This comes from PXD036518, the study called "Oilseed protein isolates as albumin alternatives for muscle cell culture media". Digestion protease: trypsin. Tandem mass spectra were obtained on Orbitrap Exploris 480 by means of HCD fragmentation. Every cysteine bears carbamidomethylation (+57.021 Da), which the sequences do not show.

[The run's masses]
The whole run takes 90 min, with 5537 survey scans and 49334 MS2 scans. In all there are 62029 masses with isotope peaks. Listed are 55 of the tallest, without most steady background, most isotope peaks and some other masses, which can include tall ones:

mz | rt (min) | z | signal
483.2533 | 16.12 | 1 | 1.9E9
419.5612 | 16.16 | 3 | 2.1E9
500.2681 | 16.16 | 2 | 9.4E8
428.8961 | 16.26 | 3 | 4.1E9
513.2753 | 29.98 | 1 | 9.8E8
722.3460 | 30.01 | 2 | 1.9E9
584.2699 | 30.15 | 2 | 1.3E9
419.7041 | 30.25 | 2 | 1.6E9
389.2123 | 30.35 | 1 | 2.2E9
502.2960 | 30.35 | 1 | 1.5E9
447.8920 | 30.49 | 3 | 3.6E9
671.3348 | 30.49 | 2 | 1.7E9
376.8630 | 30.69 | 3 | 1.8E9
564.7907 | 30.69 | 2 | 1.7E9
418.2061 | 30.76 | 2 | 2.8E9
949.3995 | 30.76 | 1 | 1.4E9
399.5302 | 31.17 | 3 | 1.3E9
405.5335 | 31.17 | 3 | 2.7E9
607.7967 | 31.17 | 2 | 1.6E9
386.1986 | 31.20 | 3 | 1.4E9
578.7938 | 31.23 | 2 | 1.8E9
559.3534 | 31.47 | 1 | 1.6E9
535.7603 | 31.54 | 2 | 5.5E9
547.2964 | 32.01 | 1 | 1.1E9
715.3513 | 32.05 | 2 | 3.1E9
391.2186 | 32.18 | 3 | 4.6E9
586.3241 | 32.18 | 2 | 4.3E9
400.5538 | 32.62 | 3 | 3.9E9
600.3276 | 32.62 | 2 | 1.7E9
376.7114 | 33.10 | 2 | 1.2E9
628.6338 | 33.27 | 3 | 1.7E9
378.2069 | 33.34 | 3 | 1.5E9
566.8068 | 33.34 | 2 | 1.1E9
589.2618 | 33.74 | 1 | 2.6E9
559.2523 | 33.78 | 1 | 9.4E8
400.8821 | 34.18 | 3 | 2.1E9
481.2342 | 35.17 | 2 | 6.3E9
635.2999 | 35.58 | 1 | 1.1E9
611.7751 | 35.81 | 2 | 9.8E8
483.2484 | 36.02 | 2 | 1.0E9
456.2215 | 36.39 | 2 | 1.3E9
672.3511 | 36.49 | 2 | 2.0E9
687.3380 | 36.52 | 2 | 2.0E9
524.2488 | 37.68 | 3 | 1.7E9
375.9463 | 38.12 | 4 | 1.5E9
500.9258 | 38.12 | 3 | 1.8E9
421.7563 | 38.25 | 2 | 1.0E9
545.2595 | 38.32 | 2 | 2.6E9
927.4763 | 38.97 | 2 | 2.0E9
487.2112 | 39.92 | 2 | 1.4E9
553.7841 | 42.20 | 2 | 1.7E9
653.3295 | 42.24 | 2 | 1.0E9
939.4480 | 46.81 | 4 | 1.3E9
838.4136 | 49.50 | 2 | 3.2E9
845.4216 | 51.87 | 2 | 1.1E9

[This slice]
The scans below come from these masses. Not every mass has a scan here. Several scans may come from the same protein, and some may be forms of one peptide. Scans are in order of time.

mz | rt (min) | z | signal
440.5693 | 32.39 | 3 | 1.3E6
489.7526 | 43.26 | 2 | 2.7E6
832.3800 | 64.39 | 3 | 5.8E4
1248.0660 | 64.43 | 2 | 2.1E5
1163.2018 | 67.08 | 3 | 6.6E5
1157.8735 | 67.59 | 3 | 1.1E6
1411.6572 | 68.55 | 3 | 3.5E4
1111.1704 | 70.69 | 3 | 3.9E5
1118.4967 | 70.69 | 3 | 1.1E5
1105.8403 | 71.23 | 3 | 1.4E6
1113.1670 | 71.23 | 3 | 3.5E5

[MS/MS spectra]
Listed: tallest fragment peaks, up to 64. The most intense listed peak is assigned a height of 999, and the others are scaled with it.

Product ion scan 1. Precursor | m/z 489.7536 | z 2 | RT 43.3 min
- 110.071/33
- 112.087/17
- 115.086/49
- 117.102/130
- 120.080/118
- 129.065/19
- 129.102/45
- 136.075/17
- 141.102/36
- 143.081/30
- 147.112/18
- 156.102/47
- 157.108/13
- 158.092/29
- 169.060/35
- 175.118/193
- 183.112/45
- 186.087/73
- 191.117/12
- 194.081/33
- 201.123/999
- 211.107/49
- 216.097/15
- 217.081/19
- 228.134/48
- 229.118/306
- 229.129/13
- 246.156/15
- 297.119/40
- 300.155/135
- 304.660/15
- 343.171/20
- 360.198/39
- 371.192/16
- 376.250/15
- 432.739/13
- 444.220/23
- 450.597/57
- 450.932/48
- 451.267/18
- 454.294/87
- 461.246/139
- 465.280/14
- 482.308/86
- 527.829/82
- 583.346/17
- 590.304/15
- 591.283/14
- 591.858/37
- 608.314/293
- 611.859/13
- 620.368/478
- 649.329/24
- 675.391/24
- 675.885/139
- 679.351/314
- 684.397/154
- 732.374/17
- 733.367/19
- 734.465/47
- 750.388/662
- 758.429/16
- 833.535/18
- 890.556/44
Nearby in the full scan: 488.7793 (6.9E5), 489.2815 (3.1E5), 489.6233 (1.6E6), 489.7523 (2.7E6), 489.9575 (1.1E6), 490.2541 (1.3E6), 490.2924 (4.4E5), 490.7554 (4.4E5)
Sequence: DIAAFTNAR
P(correct): 0.99
Peaks accounted for: 201.12 is a2, 750.39 is y7, 679.35 is y6, 229.12 is b2, 608.31 is y5, 175.12 is y1, 461.25 is y4, 300.16 is b3, 120.08 is F immonium, 186.09 is internal NA, 115.09 is internal AA-CO, 211.11 is b2-H2O, 360.20 is y3, 143.08 is internal AA, 158.09 is y1-NH3, 444.22 is y4-NH3, 343.17 is y3-NH3, 733.37 is y7-NH3, 732.37 is y7-H2O, 112.09 is R-NH3 immonium, 371.19 is b4, 246.16 is y2, 590.30 is y5-H2O, 304.66 is y5^2+, 216.10 is internal TN, 591.28 is y5-NH3, 157.11 is y1-H2O, 229.13 is y2-NH3

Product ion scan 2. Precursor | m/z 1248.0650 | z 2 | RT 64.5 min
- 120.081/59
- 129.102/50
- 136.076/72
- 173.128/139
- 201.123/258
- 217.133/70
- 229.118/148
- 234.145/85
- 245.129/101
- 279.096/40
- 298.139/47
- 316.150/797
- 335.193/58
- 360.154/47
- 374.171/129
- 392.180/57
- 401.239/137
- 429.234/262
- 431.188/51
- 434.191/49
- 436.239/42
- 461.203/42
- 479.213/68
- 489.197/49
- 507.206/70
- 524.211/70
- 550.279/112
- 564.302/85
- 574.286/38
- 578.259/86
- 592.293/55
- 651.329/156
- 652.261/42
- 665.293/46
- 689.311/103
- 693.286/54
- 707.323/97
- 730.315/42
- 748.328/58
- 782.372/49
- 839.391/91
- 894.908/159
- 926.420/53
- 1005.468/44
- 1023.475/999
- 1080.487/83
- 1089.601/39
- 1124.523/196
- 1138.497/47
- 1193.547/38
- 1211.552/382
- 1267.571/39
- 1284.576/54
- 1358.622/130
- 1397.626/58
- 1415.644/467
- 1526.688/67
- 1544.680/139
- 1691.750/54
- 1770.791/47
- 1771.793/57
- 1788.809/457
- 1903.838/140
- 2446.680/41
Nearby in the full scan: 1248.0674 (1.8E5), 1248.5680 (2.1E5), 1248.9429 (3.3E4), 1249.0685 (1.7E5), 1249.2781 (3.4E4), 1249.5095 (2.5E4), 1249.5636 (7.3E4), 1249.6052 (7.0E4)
Sequence: SLDLYDPFEGFSTPSGMTNTTSK
P(correct): 0.99
Peaks accounted for: 1023.48 is y10, 316.15 is b3, 1415.64 is y14, 1788.81 is y17, 1211.55 is y12, 429.23 is b4, 201.12 is b2, 1124.52 is y11, 894.91 is y17^2+, 651.33 is y6, 229.12 is internal LD, 1903.84 is y18, 173.13 is a2, 1544.68 is y15, 401.24 is a4, 1358.62 is y13, 374.17 is internal PFE, 550.28 is y5, 689.31 is b6-H2O, 245.13 is internal PF, 707.32 is b6, 839.39 is y8, 578.26 is internal PFEGF, 234.15 is y2, 564.30 is a5, 1080.49 is b9, 136.08 is Y immonium, 217.13 is internal PF-CO, 507.21 is internal DLYD, 1526.69 is y15-H2O, 120.08 is F immonium, 335.19 is y3, 1397.63 is y14-H2O, 392.18 is internal DLY, 1771.79 is y17-NH3, 592.29 is b5, 1284.58 is b11, 1691.75 is y16, 926.42 is y9, 129.10 is y1-H2O, 489.20 is internal DPFE, 782.37 is y7, 1770.79 is y17-H2O, 298.14 is b3-H2O, 360.15 is internal DPF, 665.29 is internal PFEGFS, 1005.47 is y10-H2O, 436.24 is y4, 279.10 is internal YD, 574.29 is b5-H2O, 1193.55 is y12-H2O

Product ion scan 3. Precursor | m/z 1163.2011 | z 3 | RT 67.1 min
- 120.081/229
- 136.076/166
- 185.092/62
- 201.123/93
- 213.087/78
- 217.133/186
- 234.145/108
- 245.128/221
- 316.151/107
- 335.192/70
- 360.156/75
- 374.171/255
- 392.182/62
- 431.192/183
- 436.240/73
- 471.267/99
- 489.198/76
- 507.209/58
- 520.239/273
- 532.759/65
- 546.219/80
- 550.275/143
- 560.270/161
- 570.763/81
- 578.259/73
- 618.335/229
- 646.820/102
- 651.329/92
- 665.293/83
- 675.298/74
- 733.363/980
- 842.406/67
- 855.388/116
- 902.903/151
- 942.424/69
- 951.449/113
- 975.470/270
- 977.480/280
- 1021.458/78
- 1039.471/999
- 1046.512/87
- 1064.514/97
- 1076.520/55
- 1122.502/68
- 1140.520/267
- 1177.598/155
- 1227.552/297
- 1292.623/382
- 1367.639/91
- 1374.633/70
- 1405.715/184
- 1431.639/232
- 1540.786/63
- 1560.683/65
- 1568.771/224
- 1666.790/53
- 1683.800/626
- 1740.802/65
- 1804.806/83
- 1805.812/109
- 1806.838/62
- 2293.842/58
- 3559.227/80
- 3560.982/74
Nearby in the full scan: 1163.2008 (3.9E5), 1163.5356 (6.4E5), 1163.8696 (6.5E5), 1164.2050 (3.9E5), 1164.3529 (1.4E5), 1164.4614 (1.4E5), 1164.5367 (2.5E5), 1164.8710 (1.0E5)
Compared with scan 2, this peptide measures about 992.47 Da heavier. Recurring here: that scan's y2, y3, y4 and y6.
Sequence: RTNVFDPFSLDLYDPFEGFSTPSGM(ox)TNTTSK
P(correct): 0.99
Peaks accounted for: 1039.47 is y10, 733.36 is b6, 1683.80 is b14, 1292.62 is b11, 1227.55 is y12, 977.48 is b8, 520.24 is y10^2+, 975.47 is y10-CH4SO, 1140.52 is y11, 374.17 is internal PFE, 1431.64 is y14, 120.08 is F immonium, 618.34 is b5, 1568.77 is b13, 245.13 is internal PF, 217.13 is internal PF-CO, 1405.72 is b12, 431.19 is internal PFEG, 136.08 is Y immonium, 560.27 is internal PFSLD, 1177.60 is b10, 902.90 is y17^2+, 855.39 is y8, 1805.81 is y17 isotope, 234.15 is y2, 316.15 is internal SLD, 646.82 is b11^2+, 471.27 is b4, 1064.51 is b9, 201.12 is internal SL, 651.33 is y6, 1367.64 is y14-CH4SO, 1046.51 is b9-H2O, 1804.81 is y17, 665.29 is internal PFEGFS, 570.76 is y11^2+, 1021.46 is y10-H2O, 213.09 is internal DP, 489.20 is internal DPFE, 360.16 is internal FDP, 578.26 is internal PFEGF, 436.24 is y4, 335.19 is y3, 942.42 is y9, 1122.50 is y11-H2O, 842.41 is b14^2+, 1740.80 is y17-CH4SO, 532.76 is b9^2+, 1560.68 is y15, 1540.79 is a13, 392.18 is internal DLY, 185.09 is internal PS, 507.21 is internal DLYD, 1076.52 is y11-CH4SO

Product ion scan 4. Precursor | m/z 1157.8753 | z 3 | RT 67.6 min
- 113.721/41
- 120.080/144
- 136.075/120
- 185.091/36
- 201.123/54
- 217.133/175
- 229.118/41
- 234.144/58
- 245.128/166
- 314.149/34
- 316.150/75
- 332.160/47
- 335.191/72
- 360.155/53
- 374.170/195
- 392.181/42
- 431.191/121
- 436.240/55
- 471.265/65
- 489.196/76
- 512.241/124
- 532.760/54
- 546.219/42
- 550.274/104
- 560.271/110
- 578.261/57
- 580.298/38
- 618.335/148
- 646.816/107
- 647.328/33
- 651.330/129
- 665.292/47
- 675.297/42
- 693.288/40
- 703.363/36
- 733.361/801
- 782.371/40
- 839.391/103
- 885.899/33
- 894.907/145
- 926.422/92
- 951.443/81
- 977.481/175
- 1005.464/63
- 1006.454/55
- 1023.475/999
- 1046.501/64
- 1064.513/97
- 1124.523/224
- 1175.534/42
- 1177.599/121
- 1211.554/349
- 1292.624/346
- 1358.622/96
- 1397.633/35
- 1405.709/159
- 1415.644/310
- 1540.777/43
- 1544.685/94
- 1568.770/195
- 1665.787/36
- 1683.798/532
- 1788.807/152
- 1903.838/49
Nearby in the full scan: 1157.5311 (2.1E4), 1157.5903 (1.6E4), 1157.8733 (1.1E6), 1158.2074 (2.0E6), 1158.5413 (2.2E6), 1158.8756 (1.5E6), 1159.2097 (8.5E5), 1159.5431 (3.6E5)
Against scan 3, the neutral mass is about 15.98 Da lighter. The peaks in common include scan 3's b11^2+, b12, b13, b14, y2, y3, y4 and y6. Moved by the same mass, divided by the ion's charge: that scan's y8 to 839.39, y10 to 1023.48, y10^2+ to 512.24, y11 to 1124.52, y12 to 1211.55.
Sequence: RTNVFDPFSLDLYDPFEGFSTPSGMTNTTSK
P(correct): 0.99
Peaks accounted for: 1023.48 is y10, 733.36 is b6, 1683.80 is b14, 1211.55 is y12, 1292.62 is b11, 1415.64 is y14, 1124.52 is y11, 1568.77 is b13, 374.17 is internal PFE, 977.48 is b8, 217.13 is internal PF-CO, 245.13 is internal PF, 1405.71 is b12, 1788.81 is y17, 618.34 is b5, 894.91 is y17^2+, 120.08 is F immonium, 651.33 is y6, 512.24 is y10^2+, 431.19 is internal PFEG, 1177.60 is b10, 136.08 is Y immonium, 560.27 is internal PFSLD, 646.82 is b11^2+, 839.39 is y8, 1064.51 is b9, 1358.62 is y13, 1544.69 is y15, 926.42 is y9, 489.20 is internal DPFE, 316.15 is internal SLD, 335.19 is y3, 471.27 is b4, 1046.50 is b9-H2O, 1005.46 is y10-H2O, 234.14 is y2, 578.26 is internal PFEGF, 436.24 is y4, 1006.45 is y10-NH3, 201.12 is internal SL, 532.76 is b9^2+, 360.16 is internal FDP, 1903.84 is y18, 332.16 is internal PFS, 665.29 is internal PFEGFS, 1540.78 is a13, 392.18 is internal DLY, 229.12 is internal LD, 782.37 is y7, 580.30 is b10-H2O^2+, 1665.79 is b14-H2O, 703.36 is b12^2+, 185.09 is internal PS, 1397.63 is y14-H2O, 314.15 is internal PFS-H2O, 885.90 is y17-H2O^2+

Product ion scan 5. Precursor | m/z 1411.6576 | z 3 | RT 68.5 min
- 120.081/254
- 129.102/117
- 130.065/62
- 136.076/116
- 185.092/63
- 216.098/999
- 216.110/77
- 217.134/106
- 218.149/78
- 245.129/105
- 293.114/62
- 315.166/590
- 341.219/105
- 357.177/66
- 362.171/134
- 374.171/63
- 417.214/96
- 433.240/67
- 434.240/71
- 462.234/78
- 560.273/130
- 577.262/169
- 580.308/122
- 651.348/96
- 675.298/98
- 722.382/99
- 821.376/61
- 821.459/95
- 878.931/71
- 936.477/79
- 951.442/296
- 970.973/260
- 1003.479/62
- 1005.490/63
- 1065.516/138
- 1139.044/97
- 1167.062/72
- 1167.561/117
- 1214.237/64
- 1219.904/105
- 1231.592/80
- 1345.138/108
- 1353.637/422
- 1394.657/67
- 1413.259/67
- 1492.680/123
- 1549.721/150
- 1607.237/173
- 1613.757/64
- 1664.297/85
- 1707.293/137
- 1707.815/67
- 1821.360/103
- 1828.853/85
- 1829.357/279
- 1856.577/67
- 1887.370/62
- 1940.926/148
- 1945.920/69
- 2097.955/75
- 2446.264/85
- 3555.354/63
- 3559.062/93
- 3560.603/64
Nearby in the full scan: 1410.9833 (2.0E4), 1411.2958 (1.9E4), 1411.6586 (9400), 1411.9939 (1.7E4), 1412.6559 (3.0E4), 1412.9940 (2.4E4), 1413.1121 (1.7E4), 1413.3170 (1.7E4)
Sequence: TNVFDPFSLDLYDPFEGFSTPSGMTNTTSKDVAAFTNAK
P(correct): 0.90
Peaks accounted for: 216.10 is b2, 315.17 is b3, 1353.64 is y26^2+, 1829.36 is y34^2+ isotope, 970.97 is y19^2+, 120.08 is F immonium, 577.26 is b5, 1940.93 is y19, 362.17 is internal VFD, 560.27 is internal PFSLD, 1492.68 is y28^2+, 580.31 is y5, 129.10 is y1-H2O, 1167.56 is y23^2+ isotope, 136.08 is Y immonium, 217.13 is internal PF-CO, 245.13 is internal PF, 722.38 is y7, 651.35 is y6, 821.46 is y8, 1828.85 is y34^2+, 936.48 is y9, 218.15 is y2, 462.23 is b4, 1167.06 is y23^2+, 878.93 is y17^2+, 434.24 is a4, 433.24 is y4, 1394.66 is b12-H2O, 357.18 is internal DVAA, 374.17 is internal PFE, 185.09 is internal PS, 1003.48 is b9-H2O, 821.38 is b7

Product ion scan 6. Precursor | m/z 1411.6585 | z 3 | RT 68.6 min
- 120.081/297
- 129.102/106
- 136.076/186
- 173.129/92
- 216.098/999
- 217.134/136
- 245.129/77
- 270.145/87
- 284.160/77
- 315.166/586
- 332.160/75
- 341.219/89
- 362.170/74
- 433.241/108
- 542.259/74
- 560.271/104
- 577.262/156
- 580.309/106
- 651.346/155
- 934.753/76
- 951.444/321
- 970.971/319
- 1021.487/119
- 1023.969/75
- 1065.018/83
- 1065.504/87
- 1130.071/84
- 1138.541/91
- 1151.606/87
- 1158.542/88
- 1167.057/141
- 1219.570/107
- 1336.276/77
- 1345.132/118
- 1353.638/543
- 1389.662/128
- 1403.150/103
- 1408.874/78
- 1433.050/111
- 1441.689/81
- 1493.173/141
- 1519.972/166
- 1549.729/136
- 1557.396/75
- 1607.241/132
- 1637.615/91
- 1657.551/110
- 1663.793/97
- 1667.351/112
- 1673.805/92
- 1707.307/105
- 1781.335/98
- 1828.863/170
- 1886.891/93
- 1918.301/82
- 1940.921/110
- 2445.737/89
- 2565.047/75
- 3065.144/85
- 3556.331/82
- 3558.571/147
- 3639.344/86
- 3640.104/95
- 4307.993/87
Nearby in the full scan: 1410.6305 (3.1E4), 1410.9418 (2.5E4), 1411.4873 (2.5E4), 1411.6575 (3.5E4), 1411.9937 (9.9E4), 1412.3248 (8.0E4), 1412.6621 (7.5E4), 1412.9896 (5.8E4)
Same precursor as scan 5 and at about the same time. The peaks in common include scan 5's y4, y5, y6, y19, y19^2+, y23^2+, y26^2+ and y34^2+.
Sequence: TNVFDPFSLDLYDPFEGFSTPSGMTNTTSKDVAAFTNAK
P(correct): 0.90
Peaks accounted for: 216.10 is b2, 315.17 is b3, 1353.64 is y26^2+, 970.97 is y19^2+, 120.08 is F immonium, 136.08 is Y immonium, 1828.86 is y34^2+, 577.26 is b5, 651.35 is y6, 1167.06 is y23^2+, 217.13 is internal PF-CO, 1345.13 is y26-NH3^2+, 1940.92 is y19, 433.24 is y4, 580.31 is y5, 129.10 is y1-H2O, 560.27 is internal PFSLD, 1138.54 is y22^2+, 1158.54 is y23-NH3^2+, 1151.61 is y11, 1065.02 is y21^2+, 245.13 is internal PF, 332.16 is internal PFS, 362.17 is internal VFD

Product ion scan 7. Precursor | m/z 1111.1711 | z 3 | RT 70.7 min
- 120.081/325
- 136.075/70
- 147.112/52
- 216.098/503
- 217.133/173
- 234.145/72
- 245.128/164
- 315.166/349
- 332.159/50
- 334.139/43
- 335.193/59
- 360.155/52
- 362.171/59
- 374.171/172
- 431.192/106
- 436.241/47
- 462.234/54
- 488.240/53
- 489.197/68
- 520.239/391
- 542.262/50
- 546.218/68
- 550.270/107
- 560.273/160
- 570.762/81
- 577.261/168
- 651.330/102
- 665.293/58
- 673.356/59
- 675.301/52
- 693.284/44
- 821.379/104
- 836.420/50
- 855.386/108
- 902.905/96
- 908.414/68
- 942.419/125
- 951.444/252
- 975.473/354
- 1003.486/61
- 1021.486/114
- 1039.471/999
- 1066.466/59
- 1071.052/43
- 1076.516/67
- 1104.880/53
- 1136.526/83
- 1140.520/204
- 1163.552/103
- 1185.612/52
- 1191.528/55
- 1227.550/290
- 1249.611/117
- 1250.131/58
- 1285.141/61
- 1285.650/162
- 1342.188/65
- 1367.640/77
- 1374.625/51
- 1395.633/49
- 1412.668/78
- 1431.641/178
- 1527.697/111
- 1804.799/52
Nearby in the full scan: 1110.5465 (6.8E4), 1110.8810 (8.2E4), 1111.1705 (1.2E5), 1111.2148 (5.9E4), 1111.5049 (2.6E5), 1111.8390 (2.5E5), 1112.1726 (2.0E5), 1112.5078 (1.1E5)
Compared with scan 3, this peptide measures about 156.09 Da lighter. The peaks in common include scan 3's y10, y10^2+, y11, y11^2+, y12, y14, y17 and y17^2+. Shifted by that mass: that scan's b5 to 462.23 (b4 here), b6 to 577.26 (b5 here), b8 to 821.38 (b7 here), b9 to 908.41 (b8 here), b11 to 1136.53 (b10 here).
Sequence: TNVFDPFSLDLYDPFEGFSTPSGM(ox)TNTTSK
P(correct): 0.99
Peaks accounted for: 1039.47 is y10, 216.10 is b2, 520.24 is y10^2+, 975.47 is y10-CH4SO, 315.17 is b3, 120.08 is F immonium, 1227.55 is y12, 1140.52 is y11, 1431.64 is y14, 217.13 is internal PF-CO, 374.17 is internal PFE, 577.26 is b5, 245.13 is internal PF, 560.27 is internal PFSLD, 942.42 is y9, 1249.61 is b11, 1527.70 is b13, 855.39 is y8, 431.19 is internal PFEG, 821.38 is b7, 1163.55 is y12-CH4SO, 651.33 is y6, 902.91 is y17^2+, 1136.53 is b10, 570.76 is y11^2+, 1412.67 is b12, 1367.64 is y14-CH4SO, 234.15 is y2, 136.08 is Y immonium, 908.41 is b8, 489.20 is internal DPFE, 1076.52 is y11-CH4SO, 1003.49 is b9-H2O, 673.36 is internal PFSLDL, 335.19 is y3, 362.17 is internal VFD, 665.29 is internal PFEGFS, 462.23 is b4, 488.24 is y10-CH4SO^2+, 1804.80 is y17, 147.11 is y1, 360.16 is internal FDP, 1374.63 is y13, 332.16 is internal PFS, 1395.63 is b12-NH3, 436.24 is y4, 334.14 is internal FEG

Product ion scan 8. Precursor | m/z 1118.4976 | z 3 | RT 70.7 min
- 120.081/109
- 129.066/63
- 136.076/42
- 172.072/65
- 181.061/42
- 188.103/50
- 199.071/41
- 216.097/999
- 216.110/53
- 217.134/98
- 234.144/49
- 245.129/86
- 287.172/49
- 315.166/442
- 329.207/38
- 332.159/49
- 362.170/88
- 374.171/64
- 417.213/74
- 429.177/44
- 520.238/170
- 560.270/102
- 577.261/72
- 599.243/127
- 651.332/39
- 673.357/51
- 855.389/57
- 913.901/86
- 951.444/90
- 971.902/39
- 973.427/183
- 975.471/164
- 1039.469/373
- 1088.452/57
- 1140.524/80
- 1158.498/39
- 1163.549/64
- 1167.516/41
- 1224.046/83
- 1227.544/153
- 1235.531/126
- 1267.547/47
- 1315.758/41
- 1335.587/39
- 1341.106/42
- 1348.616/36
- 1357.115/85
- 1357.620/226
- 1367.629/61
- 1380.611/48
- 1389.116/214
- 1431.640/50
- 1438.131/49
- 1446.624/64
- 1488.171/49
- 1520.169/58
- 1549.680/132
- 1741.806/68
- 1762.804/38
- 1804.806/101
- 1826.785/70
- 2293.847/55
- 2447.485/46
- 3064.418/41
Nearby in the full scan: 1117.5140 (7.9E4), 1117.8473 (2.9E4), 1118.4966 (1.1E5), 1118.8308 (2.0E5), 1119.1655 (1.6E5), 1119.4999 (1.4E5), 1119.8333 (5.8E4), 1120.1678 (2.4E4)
Sequence: TNVFDPFSLDLYDPFEGFSTPSGM(ox)TNTTSK + a sodium ion in place of a proton (+21.982 Da) (site open)
P(correct): 0.40
Peaks accounted for: 216.10 is b2, 315.17 is b3, 1039.47 is y10, 1357.62 is y25-CH4SO^2+ isotope, 1389.12 is y25^2+, 520.24 is y10^2+, 975.47 is y10-CH4SO, 1227.54 is y12, 1549.68 is b13, 120.08 is F immonium, 1804.81 is y17, 217.13 is internal PF-CO, 362.17 is internal VFD, 245.13 is internal PF, 1357.12 is y25-CH4SO^2+, 1140.52 is y11, 577.26 is b5, 1446.62 is y26^2+, 1163.55 is y12-CH4SO, 374.17 is internal PFE, 1520.17 is y27^2+, 855.39 is y8, 188.10 is a2, 1431.64 is y14, 332.16 is internal PFS, 1488.17 is y27-CH4SO^2+, 234.14 is y2, 1438.13 is y26-NH3^2+, 287.17 is a3, 1380.61 is y25-NH3^2+, 136.08 is Y immonium, 199.07 is b2-NH3, 651.33 is y6, 1158.50 is b10

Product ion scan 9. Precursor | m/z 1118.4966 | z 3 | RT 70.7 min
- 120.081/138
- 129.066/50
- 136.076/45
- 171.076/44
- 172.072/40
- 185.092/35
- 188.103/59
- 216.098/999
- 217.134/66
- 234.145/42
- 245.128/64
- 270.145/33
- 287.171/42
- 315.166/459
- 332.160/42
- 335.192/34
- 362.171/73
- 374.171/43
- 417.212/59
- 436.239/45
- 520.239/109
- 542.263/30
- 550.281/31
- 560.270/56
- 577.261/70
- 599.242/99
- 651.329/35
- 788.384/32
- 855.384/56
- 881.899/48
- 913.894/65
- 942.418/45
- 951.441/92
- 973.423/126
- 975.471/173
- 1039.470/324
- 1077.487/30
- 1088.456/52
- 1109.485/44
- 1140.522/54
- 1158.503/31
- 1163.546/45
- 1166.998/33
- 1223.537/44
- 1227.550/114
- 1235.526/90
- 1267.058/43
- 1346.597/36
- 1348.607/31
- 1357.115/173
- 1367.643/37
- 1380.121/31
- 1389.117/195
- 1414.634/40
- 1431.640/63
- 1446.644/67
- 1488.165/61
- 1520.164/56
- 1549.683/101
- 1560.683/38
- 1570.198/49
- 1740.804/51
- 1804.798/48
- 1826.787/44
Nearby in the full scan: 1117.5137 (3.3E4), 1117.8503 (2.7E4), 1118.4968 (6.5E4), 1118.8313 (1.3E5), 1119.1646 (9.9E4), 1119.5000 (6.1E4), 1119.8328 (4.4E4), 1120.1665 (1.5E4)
Relative to scan 7, this peptide measures about 21.98 Da heavier. The peaks in common include that scan's y8, y9, y10, y10^2+, y11, y12, y14 and y17. Moved by the same mass: scan 7's b13 to 1549.68.
Sequence: TNVFDPFSLDLYDPFEGFSTPSGM(ox)TNTTSK and a sodium ion in place of a proton (+21.982 Da), position not fixed by the fragments
P(correct): 0.90
Peaks accounted for: 216.10 is b2, 315.17 is b3, 1039.47 is y10, 1389.12 is y25^2+, 975.47 is y10-CH4SO, 1357.12 is y25-CH4SO^2+, 120.08 is F immonium, 1227.55 is y12, 520.24 is y10^2+, 1549.68 is b13, 362.17 is internal VFD, 577.26 is b5, 217.13 is internal PF-CO, 245.13 is internal PF, 1431.64 is y14, 1488.17 is y27-CH4SO^2+, 188.10 is a2, 1520.16 is y27^2+, 855.38 is y8, 560.27 is internal PFSLD, 1140.52 is y11, 1740.80 is y17-CH4SO, 1804.80 is y17, 436.24 is y4, 1163.55 is y12-CH4SO, 136.08 is Y immonium, 942.42 is y9, 1223.54 is y22^2+, 1109.49 is y20^2+, 374.17 is internal PFE, 1267.06 is y23^2+, 234.15 is y2, 332.16 is internal PFS, 287.17 is a3, 1560.68 is y15, 1367.64 is y14-CH4SO, 651.33 is y6, 185.09 is internal PS, 335.19 is y3, 1167.00 is y21^2+, 1380.12 is y25-H2O^2+, 550.28 is y5, 1077.49 is y20-CH4SO^2+

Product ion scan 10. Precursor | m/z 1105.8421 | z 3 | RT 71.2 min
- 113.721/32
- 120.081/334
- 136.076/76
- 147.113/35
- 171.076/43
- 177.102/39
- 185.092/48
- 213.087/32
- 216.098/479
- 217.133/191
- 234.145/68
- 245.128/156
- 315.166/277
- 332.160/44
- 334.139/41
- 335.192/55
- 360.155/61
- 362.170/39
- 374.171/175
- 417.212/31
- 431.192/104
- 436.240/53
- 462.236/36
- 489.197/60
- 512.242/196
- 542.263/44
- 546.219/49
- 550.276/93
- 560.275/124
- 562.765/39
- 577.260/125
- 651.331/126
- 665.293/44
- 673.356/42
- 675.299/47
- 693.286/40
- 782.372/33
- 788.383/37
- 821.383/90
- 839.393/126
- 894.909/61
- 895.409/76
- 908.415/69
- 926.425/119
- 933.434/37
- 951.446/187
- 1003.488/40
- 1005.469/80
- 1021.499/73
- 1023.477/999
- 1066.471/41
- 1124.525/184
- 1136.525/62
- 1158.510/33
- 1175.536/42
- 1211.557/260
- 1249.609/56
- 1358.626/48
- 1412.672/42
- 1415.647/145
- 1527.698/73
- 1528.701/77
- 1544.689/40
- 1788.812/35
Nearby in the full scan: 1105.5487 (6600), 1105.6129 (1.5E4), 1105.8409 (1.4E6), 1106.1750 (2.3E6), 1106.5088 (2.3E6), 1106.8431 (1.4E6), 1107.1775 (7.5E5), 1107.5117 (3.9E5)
Relative to scan 7, the neutral mass is about 15.99 Da lighter. Shared peaks include scan 7's b11, b12, b13, y1, y2, y3, y4 and y6. Moved by the same mass, divided by the ion's charge: that scan's y8 to 839.39, y9 to 926.43, y10 to 1023.48, y10^2+ to 512.24, y11 to 1124.53.
Sequence: TNVFDPFSLDLYDPFEGFSTPSGMTNTTSK
P(correct): 0.99
Peaks accounted for: 1023.48 is y10, 216.10 is b2, 120.08 is F immonium, 315.17 is b3, 1211.56 is y12, 512.24 is y10^2+, 217.13 is internal PF-CO, 1124.53 is y11, 374.17 is internal PFE, 245.13 is internal PF, 1415.65 is y14, 839.39 is y8, 651.33 is y6, 577.26 is b5, 560.28 is internal PFSLD, 926.43 is y9, 431.19 is internal PFEG, 821.38 is b7, 1005.47 is y10-H2O, 1528.70 is b13 isotope, 895.41 is y17^2+ isotope, 136.08 is Y immonium, 1021.50 is b9, 1527.70 is b13, 908.42 is b8, 234.15 is y2, 1136.53 is b10, 894.91 is y17^2+, 360.16 is internal FDP, 489.20 is internal DPFE, 1249.61 is b11, 335.19 is y3, 436.24 is y4, 185.09 is internal PS, 1358.63 is y13, 665.29 is internal PFEGFS, 332.16 is internal PFS, 673.36 is internal PFSLDL, 1412.67 is b12, 334.14 is internal FEG, 1003.49 is b9-H2O, 1544.69 is y15, 362.17 is internal VFD, 562.77 is y11^2+, 462.24 is b4, 147.11 is y1, 1788.81 is y17, 782.37 is y7, 213.09 is internal DP

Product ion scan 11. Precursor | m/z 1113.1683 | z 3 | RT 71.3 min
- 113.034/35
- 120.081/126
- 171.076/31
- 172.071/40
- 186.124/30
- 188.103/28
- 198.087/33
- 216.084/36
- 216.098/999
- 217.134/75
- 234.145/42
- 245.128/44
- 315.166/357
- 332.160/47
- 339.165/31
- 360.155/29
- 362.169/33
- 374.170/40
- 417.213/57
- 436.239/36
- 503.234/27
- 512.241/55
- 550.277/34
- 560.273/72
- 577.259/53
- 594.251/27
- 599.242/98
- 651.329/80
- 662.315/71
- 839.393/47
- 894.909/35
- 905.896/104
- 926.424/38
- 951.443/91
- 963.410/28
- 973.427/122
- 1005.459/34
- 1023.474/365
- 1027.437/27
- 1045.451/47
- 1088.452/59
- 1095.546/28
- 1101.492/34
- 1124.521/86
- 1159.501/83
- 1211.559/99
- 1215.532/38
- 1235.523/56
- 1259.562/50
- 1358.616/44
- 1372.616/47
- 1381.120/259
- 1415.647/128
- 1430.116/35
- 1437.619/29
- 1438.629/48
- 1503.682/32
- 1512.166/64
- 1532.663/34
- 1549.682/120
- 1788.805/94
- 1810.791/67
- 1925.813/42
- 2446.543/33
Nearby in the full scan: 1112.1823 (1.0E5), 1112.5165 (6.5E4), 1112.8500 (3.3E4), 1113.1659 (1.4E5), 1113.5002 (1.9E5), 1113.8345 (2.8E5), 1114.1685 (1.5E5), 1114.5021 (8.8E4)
Against scan 9, this peptide measures about 15.98 Da lighter. The peaks in common include that scan's b2, b3, b5, b13, y2, y4, y5 and y6. Shifted by that mass, divided by the ion's charge: scan 9's y8 to 839.39, y9 to 926.42, y10 to 1023.47, y10^2+ to 512.24, y11 to 1124.52.
Sequence: TNVFDPFSLDLYDPFEGFSTPSGMTNTTSK and a sodium ion in place of a proton (+21.982 Da), position not fixed by the fragments
P(correct): 0.90
Peaks accounted for: 216.10 is b2, 1023.47 is y10, 315.17 is b3, 1381.12 is y25^2+, 1415.65 is y14, 120.08 is F immonium, 1549.68 is b13, 1211.56 is y12, 1788.81 is y17, 1124.52 is y11, 651.33 is y6, 217.13 is internal PF-CO, 560.27 is internal PFSLD, 1512.17 is y27^2+, 512.24 is y10^2+, 577.26 is b5, 1438.63 is y26^2+, 839.39 is y8, 1372.62 is y25-NH3^2+, 332.16 is internal PFS, 245.13 is internal PF, 1358.62 is y13, 234.15 is y2, 1925.81 is y18, 374.17 is internal PFE, 926.42 is y9, 1215.53 is y22^2+, 436.24 is y4, 894.91 is y17^2+, 1430.12 is y26-NH3^2+, 550.28 is y5, 1532.66 is b13-NH3, 1101.49 is y20^2+, 1005.46 is y10-H2O, 198.09 is b2-H2O, 362.17 is internal VFD, 360.16 is internal FDP, 963.41 is y18^2+, 188.10 is a2, 503.23 is y10-H2O^2+

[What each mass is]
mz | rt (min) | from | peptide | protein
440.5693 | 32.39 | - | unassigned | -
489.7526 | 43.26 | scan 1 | DIAAFTNAR | a variant or close relative of hypothetical protein (A0A816SWR0)
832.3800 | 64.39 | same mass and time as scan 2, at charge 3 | SLDLYDPFEGFSTPSGMTNTTSK | a variant or close relative of hypothetical protein (A0A816SWR0)
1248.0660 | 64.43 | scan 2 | SLDLYDPFEGFSTPSGMTNTTSK | a variant or close relative of hypothetical protein (A0A816SWR0)
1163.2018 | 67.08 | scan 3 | RTNVFDPFSLDLYDPFEGFSTPSGM(ox)TNTTSK | a variant or close relative of hypothetical protein (A0A816SWR0)
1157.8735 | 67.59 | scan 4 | RTNVFDPFSLDLYDPFEGFSTPSGMTNTTSK | a variant or close relative of hypothetical protein (A0A816SWR0)
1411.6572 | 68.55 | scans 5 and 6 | TNVFDPFSLDLYDPFEGFSTPSGMTNTTSKDVAAFTNAK | a variant or close relative of hypothetical protein (A0A816SWR0)
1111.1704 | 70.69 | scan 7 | TNVFDPFSLDLYDPFEGFSTPSGM(ox)TNTTSK | a variant or close relative of hypothetical protein (A0A816SWR0)
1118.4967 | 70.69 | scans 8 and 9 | TNVFDPFSLDLYDPFEGFSTPSGM(ox)TNTTSK with a sodium ion in place of a proton (+21.982 Da); the site is not settled | a variant or close relative of hypothetical protein (A0A816SWR0)
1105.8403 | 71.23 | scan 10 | TNVFDPFSLDLYDPFEGFSTPSGMTNTTSK | a variant or close relative of hypothetical protein (A0A816SWR0)
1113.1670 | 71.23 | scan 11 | TNVFDPFSLDLYDPFEGFSTPSGMTNTTSK, carrying a sodium ion in place of a proton (+21.982 Da) at an undetermined site | a variant or close relative of hypothetical protein (A0A816SWR0)

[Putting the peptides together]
- Scans 1, 2, 3, 4, 5, 6, 7, 9, 10 and 11: 5 peptides of hypothetical protein (DARMORV10_A06P20970.1, A0A816SWR0) or of its close relatives. Scan 8 may belong here too.